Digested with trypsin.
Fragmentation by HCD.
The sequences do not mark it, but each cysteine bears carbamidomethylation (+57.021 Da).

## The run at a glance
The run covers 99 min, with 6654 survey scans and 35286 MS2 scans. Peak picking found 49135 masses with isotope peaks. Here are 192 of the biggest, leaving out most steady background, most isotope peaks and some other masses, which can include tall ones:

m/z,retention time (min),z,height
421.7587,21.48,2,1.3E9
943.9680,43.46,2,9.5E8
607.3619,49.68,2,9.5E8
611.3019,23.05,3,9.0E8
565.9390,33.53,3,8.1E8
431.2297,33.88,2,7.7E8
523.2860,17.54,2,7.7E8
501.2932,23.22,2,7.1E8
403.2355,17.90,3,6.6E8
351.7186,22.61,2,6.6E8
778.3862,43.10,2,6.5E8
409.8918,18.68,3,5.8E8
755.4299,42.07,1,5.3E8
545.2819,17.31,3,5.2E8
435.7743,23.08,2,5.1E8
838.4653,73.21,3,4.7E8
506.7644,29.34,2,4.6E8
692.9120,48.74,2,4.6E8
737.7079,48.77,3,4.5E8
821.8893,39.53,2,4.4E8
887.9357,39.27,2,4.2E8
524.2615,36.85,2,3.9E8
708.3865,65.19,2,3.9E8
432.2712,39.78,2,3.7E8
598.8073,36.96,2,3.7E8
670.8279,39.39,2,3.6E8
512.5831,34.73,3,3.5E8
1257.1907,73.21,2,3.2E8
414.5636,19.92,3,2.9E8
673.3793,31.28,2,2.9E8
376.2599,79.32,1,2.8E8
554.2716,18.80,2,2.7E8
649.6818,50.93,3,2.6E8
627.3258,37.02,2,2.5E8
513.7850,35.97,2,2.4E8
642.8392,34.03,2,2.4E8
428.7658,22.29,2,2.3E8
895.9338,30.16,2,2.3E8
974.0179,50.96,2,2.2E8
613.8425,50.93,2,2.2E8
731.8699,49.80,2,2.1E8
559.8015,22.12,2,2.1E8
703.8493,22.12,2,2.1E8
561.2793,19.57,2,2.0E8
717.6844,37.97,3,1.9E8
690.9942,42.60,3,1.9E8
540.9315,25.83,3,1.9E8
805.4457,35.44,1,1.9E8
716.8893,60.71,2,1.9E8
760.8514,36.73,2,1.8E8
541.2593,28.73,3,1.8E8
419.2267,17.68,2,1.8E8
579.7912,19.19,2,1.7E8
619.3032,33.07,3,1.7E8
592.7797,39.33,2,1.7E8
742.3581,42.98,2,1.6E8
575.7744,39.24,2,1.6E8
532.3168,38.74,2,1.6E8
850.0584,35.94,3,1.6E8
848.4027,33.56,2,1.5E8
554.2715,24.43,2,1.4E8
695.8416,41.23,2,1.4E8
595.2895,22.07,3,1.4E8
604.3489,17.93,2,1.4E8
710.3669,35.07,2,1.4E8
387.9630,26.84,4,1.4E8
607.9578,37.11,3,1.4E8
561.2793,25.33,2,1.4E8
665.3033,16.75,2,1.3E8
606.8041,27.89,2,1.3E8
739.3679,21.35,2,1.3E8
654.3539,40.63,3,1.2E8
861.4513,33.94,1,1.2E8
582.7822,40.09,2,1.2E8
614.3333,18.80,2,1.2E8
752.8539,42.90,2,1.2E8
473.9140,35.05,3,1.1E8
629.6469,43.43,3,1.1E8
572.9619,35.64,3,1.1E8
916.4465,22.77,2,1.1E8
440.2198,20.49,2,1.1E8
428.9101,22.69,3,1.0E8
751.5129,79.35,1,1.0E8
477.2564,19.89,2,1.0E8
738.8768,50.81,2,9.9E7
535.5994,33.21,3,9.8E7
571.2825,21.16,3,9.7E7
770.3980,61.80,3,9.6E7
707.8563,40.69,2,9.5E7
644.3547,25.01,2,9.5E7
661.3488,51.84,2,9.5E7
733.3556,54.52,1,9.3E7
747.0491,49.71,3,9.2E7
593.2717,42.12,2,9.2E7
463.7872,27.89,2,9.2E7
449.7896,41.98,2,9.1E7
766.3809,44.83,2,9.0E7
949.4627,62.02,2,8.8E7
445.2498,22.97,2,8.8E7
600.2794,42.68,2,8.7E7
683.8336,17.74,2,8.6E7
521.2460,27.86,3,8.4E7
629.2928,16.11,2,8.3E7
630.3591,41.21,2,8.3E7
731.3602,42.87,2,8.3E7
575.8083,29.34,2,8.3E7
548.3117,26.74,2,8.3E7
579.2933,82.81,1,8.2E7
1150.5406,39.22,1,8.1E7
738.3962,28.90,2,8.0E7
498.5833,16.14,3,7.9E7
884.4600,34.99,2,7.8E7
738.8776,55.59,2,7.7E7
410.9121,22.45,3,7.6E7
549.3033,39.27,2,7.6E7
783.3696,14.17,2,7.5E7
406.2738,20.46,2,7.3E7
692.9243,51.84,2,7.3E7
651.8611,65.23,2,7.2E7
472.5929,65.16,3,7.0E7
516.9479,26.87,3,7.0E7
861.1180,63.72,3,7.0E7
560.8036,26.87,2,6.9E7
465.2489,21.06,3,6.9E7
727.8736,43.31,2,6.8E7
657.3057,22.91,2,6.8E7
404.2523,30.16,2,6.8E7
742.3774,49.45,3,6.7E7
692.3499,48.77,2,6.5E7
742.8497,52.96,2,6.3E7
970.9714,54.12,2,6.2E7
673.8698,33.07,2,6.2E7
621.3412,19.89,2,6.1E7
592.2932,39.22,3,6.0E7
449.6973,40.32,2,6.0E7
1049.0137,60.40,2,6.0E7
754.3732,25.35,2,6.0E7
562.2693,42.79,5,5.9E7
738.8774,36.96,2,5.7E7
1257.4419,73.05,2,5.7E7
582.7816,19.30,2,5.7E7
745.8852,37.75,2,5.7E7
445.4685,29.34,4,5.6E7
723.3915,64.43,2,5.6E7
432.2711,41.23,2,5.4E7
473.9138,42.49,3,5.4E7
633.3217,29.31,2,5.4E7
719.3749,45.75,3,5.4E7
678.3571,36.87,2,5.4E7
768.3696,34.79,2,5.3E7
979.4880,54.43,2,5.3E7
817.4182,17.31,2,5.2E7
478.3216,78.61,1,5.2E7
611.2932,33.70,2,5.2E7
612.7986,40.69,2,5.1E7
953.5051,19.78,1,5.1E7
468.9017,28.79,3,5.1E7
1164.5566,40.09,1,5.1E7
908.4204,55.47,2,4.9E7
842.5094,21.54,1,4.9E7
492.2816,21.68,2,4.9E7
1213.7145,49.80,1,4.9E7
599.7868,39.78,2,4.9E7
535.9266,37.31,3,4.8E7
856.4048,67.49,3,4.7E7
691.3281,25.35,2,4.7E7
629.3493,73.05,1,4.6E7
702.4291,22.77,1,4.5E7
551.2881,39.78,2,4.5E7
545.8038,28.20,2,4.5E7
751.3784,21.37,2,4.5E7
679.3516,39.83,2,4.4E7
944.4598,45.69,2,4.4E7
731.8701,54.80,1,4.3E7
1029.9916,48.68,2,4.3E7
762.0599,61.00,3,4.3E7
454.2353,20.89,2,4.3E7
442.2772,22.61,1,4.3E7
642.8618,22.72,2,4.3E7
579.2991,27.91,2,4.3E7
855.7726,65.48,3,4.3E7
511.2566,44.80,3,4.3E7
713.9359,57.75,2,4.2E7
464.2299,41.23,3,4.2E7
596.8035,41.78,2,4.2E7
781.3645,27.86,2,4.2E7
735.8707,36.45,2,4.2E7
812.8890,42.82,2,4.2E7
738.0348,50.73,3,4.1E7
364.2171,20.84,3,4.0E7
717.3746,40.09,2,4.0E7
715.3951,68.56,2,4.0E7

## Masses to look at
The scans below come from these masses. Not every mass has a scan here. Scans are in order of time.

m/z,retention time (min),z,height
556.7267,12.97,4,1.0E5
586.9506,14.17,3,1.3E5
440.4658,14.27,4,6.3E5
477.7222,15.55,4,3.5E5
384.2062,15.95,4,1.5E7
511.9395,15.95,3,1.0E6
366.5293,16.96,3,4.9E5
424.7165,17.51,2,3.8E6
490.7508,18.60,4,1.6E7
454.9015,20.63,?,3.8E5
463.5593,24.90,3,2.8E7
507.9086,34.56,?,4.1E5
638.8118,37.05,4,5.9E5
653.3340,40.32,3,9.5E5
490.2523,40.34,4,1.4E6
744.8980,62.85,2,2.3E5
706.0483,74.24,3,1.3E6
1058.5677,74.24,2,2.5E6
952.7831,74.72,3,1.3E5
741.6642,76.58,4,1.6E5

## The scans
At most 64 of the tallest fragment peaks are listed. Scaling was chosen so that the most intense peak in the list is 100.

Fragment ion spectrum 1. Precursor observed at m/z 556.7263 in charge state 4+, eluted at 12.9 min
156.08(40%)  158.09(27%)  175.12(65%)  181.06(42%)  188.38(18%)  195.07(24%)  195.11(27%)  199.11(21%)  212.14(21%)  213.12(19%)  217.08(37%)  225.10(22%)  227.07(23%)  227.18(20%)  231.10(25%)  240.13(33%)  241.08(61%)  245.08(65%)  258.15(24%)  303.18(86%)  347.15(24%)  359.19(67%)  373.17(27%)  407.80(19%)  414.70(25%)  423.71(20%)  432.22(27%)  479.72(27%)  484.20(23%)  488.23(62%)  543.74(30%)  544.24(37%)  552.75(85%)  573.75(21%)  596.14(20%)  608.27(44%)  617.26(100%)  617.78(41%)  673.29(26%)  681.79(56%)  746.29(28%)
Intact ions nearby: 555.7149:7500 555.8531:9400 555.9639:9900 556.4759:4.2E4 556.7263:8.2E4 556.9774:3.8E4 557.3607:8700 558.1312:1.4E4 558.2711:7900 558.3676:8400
Annotated peaks: y1 +R 175.12, y2 +Q 303.18, y3 +E 432.22, y5(2+) +ER 359.19, y6(2+) +E 423.71, y7(2+) +E 488.23, y8(2+) +E 552.75, y9(2+) +E 617.26, y10(2+) +E 681.79, b2 +KE 258.15, b3 +D 373.17, b6 +EDE 746.29, y1-NH3 158.09, y6-H2O(2+) 414.70, y7-NH3(2+) 479.72, y8-H2O(2+) 543.74, y8-NH3(2+) 544.24, y9-H2O(2+) 608.27, y10-NH3(2+) 673.29, b2-H2O 240.13, b4-H2O 484.20, int ED-CO 217.08, int ED-H2O 227.07, int ED 245.08
Assignment: KEDEDEDEEEEEEREQR at M+1
Certainty: 99%
Alternatives: -

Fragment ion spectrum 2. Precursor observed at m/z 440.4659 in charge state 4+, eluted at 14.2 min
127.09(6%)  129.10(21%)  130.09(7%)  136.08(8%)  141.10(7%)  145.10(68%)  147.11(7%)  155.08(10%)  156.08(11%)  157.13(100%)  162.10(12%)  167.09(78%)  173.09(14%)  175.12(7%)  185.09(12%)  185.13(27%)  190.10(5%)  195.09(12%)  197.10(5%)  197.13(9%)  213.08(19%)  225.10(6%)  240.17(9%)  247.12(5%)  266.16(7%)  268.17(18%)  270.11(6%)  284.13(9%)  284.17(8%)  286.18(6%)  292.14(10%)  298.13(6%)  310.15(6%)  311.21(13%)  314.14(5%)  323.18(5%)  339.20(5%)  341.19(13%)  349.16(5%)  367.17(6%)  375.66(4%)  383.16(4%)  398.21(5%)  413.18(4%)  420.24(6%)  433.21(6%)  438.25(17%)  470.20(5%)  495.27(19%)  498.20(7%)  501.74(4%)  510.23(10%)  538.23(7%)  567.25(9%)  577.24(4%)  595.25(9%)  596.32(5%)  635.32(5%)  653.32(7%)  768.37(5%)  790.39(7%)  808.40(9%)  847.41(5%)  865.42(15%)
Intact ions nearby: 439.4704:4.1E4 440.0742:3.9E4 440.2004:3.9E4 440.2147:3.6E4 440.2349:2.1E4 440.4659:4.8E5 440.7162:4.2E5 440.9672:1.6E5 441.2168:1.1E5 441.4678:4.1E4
Annotated peaks: y1 +K 147.11, y2 +H 284.17, y3 +N 398.21, y4 +P 495.27, y5 +T 596.32, y7 +N[+0.9840]G 768.37, y8 +P 865.42, y8(2+) 433.21, y9(2+) +H 501.74, b2 +AL 185.13, b3 +T 286.18, y1-H2O 129.10, y1-NH3 130.09, y2-H2O 266.16, y6-H2O 635.32, y8-H2O 847.41, b3-H2O 268.17, b4-H2O 339.20, a2 157.13, int PN[+0.9840]G 270.11, int PDT 314.14, int PNH 349.16, int PDTSH 538.23
Assignment: ALTAPDTSHPN[+0.9840]GTPNHK
Certainty: 98%
Alternatives: -

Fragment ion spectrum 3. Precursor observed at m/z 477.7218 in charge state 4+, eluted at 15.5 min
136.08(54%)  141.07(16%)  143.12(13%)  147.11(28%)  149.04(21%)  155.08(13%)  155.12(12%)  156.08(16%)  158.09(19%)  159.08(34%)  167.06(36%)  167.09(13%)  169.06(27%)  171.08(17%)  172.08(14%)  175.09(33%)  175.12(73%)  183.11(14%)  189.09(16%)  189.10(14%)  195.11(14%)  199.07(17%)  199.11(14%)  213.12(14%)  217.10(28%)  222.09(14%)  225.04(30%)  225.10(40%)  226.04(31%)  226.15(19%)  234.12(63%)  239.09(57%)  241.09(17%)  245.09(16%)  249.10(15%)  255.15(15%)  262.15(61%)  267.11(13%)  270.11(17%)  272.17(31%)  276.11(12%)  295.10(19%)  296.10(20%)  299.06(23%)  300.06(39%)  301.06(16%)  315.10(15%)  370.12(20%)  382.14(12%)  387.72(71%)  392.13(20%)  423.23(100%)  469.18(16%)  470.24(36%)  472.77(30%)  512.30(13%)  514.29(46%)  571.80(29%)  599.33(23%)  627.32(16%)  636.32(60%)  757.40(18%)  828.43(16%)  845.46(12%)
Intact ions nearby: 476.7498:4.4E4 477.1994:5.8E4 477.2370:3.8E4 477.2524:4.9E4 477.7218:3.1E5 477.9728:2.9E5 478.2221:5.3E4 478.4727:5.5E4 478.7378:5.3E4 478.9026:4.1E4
Annotated peaks: y1 +R 175.12, y2 +P 272.17, y7(2+) 387.72, y8 +A 845.46, y8(2+) 423.23, y9(2+) +V 472.77, y1-NH3 158.09, y2-NH3 255.15, y4-NH3 512.30, y5-NH3 599.33, y7-NH3 757.40, y8-NH3 828.43, b2-NH3 245.09, a2 234.12, int HED 382.14
Assignment: NFSSHEDM[+15.9949]VAGTSTRPR
Certainty: 90%
Alternatives: -

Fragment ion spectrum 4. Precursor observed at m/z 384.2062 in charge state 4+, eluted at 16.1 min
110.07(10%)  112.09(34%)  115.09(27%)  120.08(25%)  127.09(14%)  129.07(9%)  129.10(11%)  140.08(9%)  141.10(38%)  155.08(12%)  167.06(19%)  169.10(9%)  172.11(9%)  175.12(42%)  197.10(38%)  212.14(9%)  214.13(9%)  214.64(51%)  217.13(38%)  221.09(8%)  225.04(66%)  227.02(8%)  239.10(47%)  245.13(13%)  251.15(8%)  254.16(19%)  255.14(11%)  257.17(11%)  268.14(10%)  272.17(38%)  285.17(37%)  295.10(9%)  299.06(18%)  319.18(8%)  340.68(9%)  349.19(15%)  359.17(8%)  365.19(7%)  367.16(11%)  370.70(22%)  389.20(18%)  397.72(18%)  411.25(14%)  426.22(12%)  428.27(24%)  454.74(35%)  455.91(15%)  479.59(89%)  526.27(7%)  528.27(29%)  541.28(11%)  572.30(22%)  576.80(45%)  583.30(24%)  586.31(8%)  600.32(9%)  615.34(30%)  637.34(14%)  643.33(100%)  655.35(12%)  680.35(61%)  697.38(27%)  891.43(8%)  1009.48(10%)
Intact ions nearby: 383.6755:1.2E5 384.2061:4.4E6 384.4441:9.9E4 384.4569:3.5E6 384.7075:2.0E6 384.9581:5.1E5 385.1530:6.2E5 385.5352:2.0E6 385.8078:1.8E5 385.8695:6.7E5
Annotated peaks: y1 +R 175.12, y2 +P 272.17, y3 +R 428.27, y3(2+) 214.64, y5 +GD 600.32, y6 +P 697.38, y6(2+) 349.19, y7(2+) +P 397.72, y9(2+) +GG 454.74, y10(2+) +F 528.27, y11(2+) +P 576.80, y13(3+) +GR 455.91, y14(3+) +A 479.59, b2 +PA 169.10, b8(2+) 370.70, b14(2+) 680.35, y2-H2O 254.16, y2-NH3 255.14, y3-NH3 411.25, y4-NH3 526.27, y5-NH3 583.30, y6-NH3(2+) 340.68, y7-NH3(2+) 389.20, b4-NH3 365.19, a2 141.10, int GP-CO 127.09, int AG 129.07, int GP 155.08, int GR 214.13, int PF-CO 217.13, int PF 245.13, int AGR 285.17, int PFGG 359.17, int PPGD 367.16, immonium R-NH3 112.09, immonium F 120.08
Assignment: PAGRPFGGPPGDRPR
Certainty: 99%
Alternatives: -

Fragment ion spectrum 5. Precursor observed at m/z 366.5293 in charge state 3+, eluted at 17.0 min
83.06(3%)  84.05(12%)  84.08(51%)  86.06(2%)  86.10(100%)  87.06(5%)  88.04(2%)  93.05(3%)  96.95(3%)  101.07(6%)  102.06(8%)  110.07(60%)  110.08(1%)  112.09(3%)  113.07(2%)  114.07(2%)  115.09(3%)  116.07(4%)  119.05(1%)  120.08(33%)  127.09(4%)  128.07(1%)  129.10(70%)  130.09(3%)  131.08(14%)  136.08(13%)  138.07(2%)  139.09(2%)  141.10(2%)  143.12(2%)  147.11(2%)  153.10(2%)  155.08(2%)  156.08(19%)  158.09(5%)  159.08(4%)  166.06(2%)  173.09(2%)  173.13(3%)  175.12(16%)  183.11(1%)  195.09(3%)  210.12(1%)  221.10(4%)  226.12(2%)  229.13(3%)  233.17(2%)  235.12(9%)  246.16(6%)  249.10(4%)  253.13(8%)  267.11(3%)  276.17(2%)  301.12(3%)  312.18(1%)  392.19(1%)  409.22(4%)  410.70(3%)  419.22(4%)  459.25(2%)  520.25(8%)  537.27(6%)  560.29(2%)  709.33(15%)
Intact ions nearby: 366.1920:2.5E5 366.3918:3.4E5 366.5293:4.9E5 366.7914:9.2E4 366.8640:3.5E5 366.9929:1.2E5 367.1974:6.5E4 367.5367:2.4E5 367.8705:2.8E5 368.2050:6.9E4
Annotated peaks: y1 +R 175.12, y2 +A 246.16, y3 +Y 409.22, y4 +Q 537.27, y6 +GD 709.33, y7(2+) +K 419.22, y1-NH3 158.09, y2-NH3 229.13, y3-NH3 392.19, y4-NH3 520.25, y7-NH3(2+) 410.70, a2 233.17, int GDQ 301.12, immonium Q-NH3 84.05, immonium K-NH3 84.08, immonium L/I 86.10, immonium D 88.04, immonium Q 101.07, immonium R-NH3 112.09, immonium F 120.08, immonium Y 136.08
Assignment: LFKGDQYAR
Certainty: 99%
Alternatives: -

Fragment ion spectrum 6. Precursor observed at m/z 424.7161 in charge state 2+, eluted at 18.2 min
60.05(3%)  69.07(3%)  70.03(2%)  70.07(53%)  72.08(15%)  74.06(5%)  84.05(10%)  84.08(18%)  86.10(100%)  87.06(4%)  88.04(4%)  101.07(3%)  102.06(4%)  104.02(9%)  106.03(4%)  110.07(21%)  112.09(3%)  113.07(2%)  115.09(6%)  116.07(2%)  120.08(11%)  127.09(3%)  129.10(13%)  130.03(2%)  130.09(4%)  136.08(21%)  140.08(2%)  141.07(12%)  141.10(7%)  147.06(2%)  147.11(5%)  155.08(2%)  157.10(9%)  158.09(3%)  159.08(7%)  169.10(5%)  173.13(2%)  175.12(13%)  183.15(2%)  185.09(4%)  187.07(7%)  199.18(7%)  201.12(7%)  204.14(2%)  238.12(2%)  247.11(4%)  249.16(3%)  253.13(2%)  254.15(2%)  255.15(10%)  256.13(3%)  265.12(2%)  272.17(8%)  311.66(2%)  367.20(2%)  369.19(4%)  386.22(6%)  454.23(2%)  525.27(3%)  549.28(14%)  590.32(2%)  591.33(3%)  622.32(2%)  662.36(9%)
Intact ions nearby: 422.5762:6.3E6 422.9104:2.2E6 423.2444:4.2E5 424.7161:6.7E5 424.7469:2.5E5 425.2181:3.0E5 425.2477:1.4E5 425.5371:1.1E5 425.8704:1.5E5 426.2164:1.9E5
Annotated peaks: y1 +R 175.12, y2 +P 272.17, y3 +N 386.22, y4 +Y 549.28, y5 +L 662.36, b2 +AD 187.07, y1-NH3 158.09, y2-NH3 255.15, y3-NH3 369.19, a2 159.08, immonium P 70.07, immonium L/I 86.10, immonium N 87.06, immonium D 88.04, immonium R-NH3 112.09, immonium Y 136.08
Assignment: ADLYNPR
Certainty: 99%
Alternatives: -

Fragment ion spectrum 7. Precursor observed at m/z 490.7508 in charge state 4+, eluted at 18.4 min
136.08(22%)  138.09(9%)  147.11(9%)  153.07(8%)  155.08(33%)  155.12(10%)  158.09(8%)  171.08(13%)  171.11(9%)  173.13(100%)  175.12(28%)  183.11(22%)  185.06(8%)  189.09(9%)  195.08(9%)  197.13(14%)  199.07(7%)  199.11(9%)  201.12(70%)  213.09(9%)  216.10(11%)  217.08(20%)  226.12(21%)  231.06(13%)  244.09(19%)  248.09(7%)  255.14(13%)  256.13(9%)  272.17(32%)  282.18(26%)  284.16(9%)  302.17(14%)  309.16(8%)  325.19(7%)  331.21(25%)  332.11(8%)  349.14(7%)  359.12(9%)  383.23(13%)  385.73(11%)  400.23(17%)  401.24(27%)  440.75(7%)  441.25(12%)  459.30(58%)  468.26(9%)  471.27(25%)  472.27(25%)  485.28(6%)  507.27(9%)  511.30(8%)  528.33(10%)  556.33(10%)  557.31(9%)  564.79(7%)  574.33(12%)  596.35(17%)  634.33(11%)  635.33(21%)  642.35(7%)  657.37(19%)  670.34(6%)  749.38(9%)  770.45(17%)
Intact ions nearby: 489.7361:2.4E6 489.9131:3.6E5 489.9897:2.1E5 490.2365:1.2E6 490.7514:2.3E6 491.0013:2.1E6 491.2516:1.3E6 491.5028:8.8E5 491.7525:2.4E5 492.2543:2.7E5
Annotated peaks: -
Assignment: no confident match

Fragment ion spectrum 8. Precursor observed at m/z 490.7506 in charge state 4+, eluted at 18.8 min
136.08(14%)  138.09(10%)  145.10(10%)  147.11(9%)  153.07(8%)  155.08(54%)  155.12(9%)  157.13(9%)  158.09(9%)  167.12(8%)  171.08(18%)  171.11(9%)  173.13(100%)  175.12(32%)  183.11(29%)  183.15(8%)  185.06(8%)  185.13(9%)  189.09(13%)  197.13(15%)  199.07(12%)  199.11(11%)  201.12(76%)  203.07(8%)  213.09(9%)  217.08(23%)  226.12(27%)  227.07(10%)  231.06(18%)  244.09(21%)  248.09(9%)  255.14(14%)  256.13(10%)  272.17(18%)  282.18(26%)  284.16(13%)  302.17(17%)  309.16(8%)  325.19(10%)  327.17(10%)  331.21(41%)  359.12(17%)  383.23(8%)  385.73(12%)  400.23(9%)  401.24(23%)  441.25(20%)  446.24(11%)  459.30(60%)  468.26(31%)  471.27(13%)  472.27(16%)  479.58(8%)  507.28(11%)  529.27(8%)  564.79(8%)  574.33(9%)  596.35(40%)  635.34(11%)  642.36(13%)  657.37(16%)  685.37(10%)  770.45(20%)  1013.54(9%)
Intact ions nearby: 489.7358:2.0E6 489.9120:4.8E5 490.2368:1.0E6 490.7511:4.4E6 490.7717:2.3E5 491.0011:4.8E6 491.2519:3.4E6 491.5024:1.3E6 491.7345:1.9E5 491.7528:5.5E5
Annotated peaks: -
Assignment: none found

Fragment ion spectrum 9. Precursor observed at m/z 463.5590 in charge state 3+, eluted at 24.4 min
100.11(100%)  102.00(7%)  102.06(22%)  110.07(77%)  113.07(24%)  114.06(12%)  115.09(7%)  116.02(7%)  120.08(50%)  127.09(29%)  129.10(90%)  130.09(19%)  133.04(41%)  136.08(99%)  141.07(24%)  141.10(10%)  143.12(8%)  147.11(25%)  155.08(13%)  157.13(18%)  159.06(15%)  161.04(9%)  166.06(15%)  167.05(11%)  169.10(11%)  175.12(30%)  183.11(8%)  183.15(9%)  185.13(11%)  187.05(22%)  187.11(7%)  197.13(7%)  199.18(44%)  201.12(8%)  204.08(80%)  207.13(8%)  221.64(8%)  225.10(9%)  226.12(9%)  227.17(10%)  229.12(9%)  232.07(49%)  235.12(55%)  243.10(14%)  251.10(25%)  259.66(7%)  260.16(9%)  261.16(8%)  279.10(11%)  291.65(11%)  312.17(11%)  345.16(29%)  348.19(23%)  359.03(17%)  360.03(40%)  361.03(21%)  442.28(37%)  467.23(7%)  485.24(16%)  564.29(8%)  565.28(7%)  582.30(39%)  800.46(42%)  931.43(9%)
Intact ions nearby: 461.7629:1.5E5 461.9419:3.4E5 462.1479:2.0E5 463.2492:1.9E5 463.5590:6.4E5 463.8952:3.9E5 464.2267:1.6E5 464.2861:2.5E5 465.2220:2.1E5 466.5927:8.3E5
Annotated peaks: y1 +K 147.11, y2 +N 261.16, y3 +S 348.19, y4 +H 485.24, y5 +P 582.30, y5(2+) 291.65, y8 +DYA 931.43, b2 +CA 232.07, b3 +L 345.16, y1-H2O 129.10, y1-NH3 130.09, y4-H2O 467.23, y5-H2O 564.29, a1 133.04, a2 204.08, immonium H 110.07, immonium Y 136.08
Assignment: CALIDYAPHSNK
Certainty: 99%
Alternatives: -

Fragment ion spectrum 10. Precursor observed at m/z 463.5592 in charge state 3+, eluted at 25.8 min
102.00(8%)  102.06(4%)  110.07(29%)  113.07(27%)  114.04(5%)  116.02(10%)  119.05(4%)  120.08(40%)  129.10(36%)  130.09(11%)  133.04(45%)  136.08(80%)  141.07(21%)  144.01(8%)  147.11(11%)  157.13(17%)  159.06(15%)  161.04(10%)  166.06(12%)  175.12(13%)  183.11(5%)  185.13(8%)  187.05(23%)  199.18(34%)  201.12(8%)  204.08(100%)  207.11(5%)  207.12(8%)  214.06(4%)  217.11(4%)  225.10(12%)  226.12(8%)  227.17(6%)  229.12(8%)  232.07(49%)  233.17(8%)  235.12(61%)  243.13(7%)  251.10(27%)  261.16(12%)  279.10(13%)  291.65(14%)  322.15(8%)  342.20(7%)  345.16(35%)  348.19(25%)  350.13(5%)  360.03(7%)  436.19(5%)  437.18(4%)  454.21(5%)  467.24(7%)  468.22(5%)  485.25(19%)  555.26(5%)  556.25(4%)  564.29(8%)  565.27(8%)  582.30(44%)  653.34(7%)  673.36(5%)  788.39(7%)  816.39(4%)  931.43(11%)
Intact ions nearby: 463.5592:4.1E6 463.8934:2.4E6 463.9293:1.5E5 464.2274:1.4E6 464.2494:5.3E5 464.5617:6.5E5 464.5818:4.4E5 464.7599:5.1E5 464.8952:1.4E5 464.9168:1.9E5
The same precursor as scan 9. Shared peaks include that scan's b3, y1, y2, y3, y4, y5, y5(2+) and y8.
Annotated peaks: y1 +K 147.11, y2 +N 261.16, y3 +S 348.19, y4 +H 485.25, y4(2+) 243.13, y5 +P 582.30, y5(2+) 291.65, y6 +A 653.34, y8 +DY 931.43, b2 +CA 232.07, b3 +L 345.16, y1-H2O 129.10, y1-NH3 130.09, y4-H2O 467.24, y4-NH3 468.22, y5-H2O 564.29, y5-NH3 565.27, b2-H2O 214.06, b5-H2O 555.26, a1 133.04, a2 204.08, int AL-CO 157.13, int AL 185.13, int LI-CO 199.18, int ID-CO 201.12, int PH-CO 207.12, int HS 225.10, int LI 227.17, int ID 229.12, int PH 235.12, int DY-CO 251.10, int DY 279.10, int PHS 322.15, int LID 342.20, int DYA 350.13, int PHSN 436.19, immonium H 110.07, immonium Y 136.08
Assignment: CALIDYAPHSNK
Certainty: 99%
Alternatives: -

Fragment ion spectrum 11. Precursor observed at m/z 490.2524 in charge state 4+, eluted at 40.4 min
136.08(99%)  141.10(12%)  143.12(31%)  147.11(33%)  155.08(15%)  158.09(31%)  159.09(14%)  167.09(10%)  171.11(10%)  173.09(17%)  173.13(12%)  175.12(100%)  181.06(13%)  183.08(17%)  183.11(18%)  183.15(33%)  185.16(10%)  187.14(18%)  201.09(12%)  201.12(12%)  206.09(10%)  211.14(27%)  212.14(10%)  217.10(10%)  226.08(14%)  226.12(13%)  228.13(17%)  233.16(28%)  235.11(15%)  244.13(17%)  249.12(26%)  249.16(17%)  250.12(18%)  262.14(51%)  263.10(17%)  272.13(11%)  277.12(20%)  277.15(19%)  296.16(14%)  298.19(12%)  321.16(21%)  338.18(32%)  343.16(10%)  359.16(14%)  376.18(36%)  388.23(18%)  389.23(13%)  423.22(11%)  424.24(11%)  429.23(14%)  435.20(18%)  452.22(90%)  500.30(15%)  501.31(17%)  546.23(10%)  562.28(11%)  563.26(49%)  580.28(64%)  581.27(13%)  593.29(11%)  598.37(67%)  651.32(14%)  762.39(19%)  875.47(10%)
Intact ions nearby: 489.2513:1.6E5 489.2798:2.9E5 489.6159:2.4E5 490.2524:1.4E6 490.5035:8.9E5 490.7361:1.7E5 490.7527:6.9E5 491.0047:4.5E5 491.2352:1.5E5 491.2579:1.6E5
Annotated peaks: y1 +R 175.12, y2 +Y 338.18, y3 +N 452.22, y4 +Q 580.28, b2 +FD 263.10, b6 762.39, b7 +I 875.47, y1-NH3 158.09, y2-NH3 321.16, y3-NH3 435.20, y4-NH3 563.26, b7-H2O(2+) 429.23, a2 235.11, int QRSK 500.30, immonium Y 136.08
Assignment: FDQRSKIFENLQNYR
Certainty: 99%
Alternatives: -

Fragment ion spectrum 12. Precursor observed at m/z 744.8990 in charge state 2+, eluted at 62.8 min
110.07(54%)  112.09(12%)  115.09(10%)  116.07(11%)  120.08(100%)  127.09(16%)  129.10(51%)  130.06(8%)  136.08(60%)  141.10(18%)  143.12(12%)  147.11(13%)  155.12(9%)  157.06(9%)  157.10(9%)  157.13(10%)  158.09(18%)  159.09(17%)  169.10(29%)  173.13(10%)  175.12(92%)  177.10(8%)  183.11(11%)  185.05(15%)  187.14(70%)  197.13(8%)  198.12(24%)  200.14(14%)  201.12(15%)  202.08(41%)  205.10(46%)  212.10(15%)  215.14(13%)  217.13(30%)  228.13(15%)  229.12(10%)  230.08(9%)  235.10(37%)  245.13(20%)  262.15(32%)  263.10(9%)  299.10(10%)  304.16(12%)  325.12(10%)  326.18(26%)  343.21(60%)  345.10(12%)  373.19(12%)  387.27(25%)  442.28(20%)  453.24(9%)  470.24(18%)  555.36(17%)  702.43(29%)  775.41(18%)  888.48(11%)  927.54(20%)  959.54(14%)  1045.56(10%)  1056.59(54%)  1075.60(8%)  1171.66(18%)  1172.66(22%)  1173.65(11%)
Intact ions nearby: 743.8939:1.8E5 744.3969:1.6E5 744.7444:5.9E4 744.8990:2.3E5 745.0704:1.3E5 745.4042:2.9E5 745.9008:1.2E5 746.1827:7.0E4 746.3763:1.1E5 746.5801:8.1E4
Annotated peaks: y1 +R 175.12, y3 +LV 387.27, y6 +CLD 775.41, y8 +AL 959.54, y9 +P 1056.59, b2 +FG 205.10, b3 +V 304.16, y1-NH3 158.09, a2 177.10, immonium R-NH3 112.09, immonium F 120.08
Assignment: FGVEPALCLDLVR
Certainty: 99%
Alternatives: -

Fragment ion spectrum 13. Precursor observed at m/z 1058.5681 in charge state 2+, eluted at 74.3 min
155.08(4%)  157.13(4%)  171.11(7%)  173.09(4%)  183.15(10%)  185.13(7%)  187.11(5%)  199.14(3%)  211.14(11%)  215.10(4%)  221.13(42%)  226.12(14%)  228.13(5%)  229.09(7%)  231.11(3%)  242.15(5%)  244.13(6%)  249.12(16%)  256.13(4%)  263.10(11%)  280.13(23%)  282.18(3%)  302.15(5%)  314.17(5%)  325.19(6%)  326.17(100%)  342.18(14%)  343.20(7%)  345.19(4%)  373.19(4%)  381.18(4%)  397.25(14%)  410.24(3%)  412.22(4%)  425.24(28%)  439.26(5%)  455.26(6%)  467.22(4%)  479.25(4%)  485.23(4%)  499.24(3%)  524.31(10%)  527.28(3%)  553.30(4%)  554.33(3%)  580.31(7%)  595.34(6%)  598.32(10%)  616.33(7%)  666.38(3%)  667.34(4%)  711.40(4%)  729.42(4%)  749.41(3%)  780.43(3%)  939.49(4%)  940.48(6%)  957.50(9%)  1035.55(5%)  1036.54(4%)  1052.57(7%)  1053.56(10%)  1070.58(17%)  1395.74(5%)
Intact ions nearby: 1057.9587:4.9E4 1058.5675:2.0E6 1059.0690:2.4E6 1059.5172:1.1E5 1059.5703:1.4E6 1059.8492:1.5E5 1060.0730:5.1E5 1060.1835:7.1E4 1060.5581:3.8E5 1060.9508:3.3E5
Annotated peaks: y2 +FN 280.13, y3 +T 381.18, b2 +LA 185.13, b3 +G 242.15, b4 +T 343.20, b7 +SSV 616.33, b8 +I 729.42, b10 +NN 957.50, b11 +L 1070.58, b14 +PLD 1395.74, y2-NH3 263.10, b4-H2O 325.19, b5-H2O 412.22, b7-H2O 598.32, b8-H2O 711.40, b10-H2O 939.49, b10-NH3 940.48, b11-H2O 1052.57, b11-NH3 1053.56, a2 157.13, int AAT-H2O 226.12, int AAT 244.13, int DVV 314.17, int PLD 326.17, int INN 342.18, int PLDV 425.24, int LPLD 439.26, int INNL 455.26, int PLDVV 524.31, int PLDVVA 595.34
Assignment: LAGTSSVINNLPLDVVAATFN
Certainty: 99%
Alternatives: -

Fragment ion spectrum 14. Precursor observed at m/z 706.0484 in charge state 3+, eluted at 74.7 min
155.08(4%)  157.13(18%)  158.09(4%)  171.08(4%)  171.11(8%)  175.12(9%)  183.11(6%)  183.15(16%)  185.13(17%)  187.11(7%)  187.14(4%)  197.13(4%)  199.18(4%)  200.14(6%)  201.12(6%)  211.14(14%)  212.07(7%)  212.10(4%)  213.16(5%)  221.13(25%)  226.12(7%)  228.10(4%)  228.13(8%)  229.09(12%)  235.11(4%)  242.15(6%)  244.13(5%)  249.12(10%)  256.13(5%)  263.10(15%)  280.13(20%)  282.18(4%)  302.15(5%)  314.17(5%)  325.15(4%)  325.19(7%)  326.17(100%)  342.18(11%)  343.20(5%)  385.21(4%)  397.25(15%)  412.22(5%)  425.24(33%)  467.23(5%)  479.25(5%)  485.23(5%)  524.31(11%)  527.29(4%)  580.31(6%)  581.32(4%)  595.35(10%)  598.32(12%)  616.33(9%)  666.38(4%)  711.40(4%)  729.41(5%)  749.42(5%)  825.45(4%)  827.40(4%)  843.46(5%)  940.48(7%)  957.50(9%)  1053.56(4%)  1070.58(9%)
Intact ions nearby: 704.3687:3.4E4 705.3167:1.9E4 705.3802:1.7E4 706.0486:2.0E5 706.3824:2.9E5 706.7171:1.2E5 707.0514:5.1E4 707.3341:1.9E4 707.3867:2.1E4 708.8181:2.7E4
Same neutral mass as scan 13, at another charge and at about the same time. The peaks in common include that scan's b2, b3, b4, b7, b8, b10, b11 and y2.
Annotated peaks: y2 +FN 280.13, b2 +LA 185.13, b3 +G 242.15, b4 +T 343.20, b7 +SSV 616.33, b8 +I 729.41, b9 +N 843.46, b10 +N 957.50, b11 +L 1070.58, y2-NH3 263.10, b4-H2O 325.19, b5-H2O 412.22, b7-H2O 598.32, b8-H2O 711.40, b9-H2O 825.45, b10-NH3 940.48, b11-NH3 1053.56, a2 157.13, int AAT-H2O 226.12, int AAT 244.13, int DVV 314.17, int PLD 326.17, int INN 342.18, int DVVA 385.21, int PLDV 425.24, int PLDVV 524.31, int PLDVVA 595.35
Assignment: LAGTSSVINNLPLDVVAATFN
Certainty: 90%
Alternatives: -

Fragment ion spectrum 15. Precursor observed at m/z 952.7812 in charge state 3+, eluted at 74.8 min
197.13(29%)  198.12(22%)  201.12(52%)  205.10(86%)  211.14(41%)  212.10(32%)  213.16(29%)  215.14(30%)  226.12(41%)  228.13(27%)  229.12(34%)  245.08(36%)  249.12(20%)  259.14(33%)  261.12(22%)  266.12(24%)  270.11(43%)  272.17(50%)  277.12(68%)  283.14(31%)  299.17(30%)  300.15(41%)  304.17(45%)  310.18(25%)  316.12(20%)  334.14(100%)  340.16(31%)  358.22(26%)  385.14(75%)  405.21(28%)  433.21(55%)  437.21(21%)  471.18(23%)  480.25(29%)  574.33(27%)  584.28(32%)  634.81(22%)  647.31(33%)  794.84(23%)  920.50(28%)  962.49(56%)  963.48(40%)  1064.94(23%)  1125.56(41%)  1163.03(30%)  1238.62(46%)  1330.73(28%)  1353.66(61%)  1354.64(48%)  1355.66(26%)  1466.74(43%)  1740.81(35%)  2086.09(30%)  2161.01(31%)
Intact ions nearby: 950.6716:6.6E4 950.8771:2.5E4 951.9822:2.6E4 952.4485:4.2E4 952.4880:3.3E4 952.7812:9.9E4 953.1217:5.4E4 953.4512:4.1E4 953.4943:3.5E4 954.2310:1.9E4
Annotated peaks: y3 +FDR 437.21, y4 +F 584.28, y7 +HQL 962.49, y8 +Y 1125.56, y9 +L 1238.62, y10 +D 1353.66, y11 +I 1466.74, b3 +VGF 304.17, b4 +E 433.21, a4 405.21
Assignment: VGFEVPGDDEASWIDLYHQLFFDR at M+1
Certainty: 90%
Alternatives: -

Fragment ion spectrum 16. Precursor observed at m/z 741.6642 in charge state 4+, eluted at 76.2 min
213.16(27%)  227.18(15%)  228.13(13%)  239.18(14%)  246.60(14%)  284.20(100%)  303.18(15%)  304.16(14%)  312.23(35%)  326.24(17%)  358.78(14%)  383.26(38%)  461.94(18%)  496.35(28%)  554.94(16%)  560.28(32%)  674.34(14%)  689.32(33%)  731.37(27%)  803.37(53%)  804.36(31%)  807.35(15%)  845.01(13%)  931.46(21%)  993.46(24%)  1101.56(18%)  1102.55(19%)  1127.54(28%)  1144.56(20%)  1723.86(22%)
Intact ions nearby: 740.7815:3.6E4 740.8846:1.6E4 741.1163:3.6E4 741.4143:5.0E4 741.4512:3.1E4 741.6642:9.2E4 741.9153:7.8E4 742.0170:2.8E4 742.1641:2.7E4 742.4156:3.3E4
Annotated peaks: -
Assignment: not identified

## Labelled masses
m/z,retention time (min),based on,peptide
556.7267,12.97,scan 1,KEDEDEDEEEEEEREQR at M+1
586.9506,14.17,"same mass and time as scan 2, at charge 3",ALTAPDTSHPN[+0.9840]GTPNHK
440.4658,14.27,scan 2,ALTAPDTSHPN[+0.9840]GTPNHK
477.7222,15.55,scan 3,NFSSHEDM[+15.9949]VAGTSTRPR
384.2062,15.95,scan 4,PAGRPFGGPPGDRPR
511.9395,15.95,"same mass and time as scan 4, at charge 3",PAGRPFGGPPGDRPR
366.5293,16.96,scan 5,LFKGDQYAR
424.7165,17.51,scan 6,ADLYNPR
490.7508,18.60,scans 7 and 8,unknown
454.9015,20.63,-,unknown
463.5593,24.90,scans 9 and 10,CALIDYAPHSNK
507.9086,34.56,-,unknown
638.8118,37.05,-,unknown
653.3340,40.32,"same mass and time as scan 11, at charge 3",FDQRSKIFENLQNYR
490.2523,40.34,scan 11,FDQRSKIFENLQNYR
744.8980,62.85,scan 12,FGVEPALCLDLVR
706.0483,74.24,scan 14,LAGTSSVINNLPLDVVAATFN
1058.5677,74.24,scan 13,LAGTSSVINNLPLDVVAATFN
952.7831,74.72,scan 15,VGFEVPGDDEASWIDLYHQLFFDR at M+1
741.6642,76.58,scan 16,unknown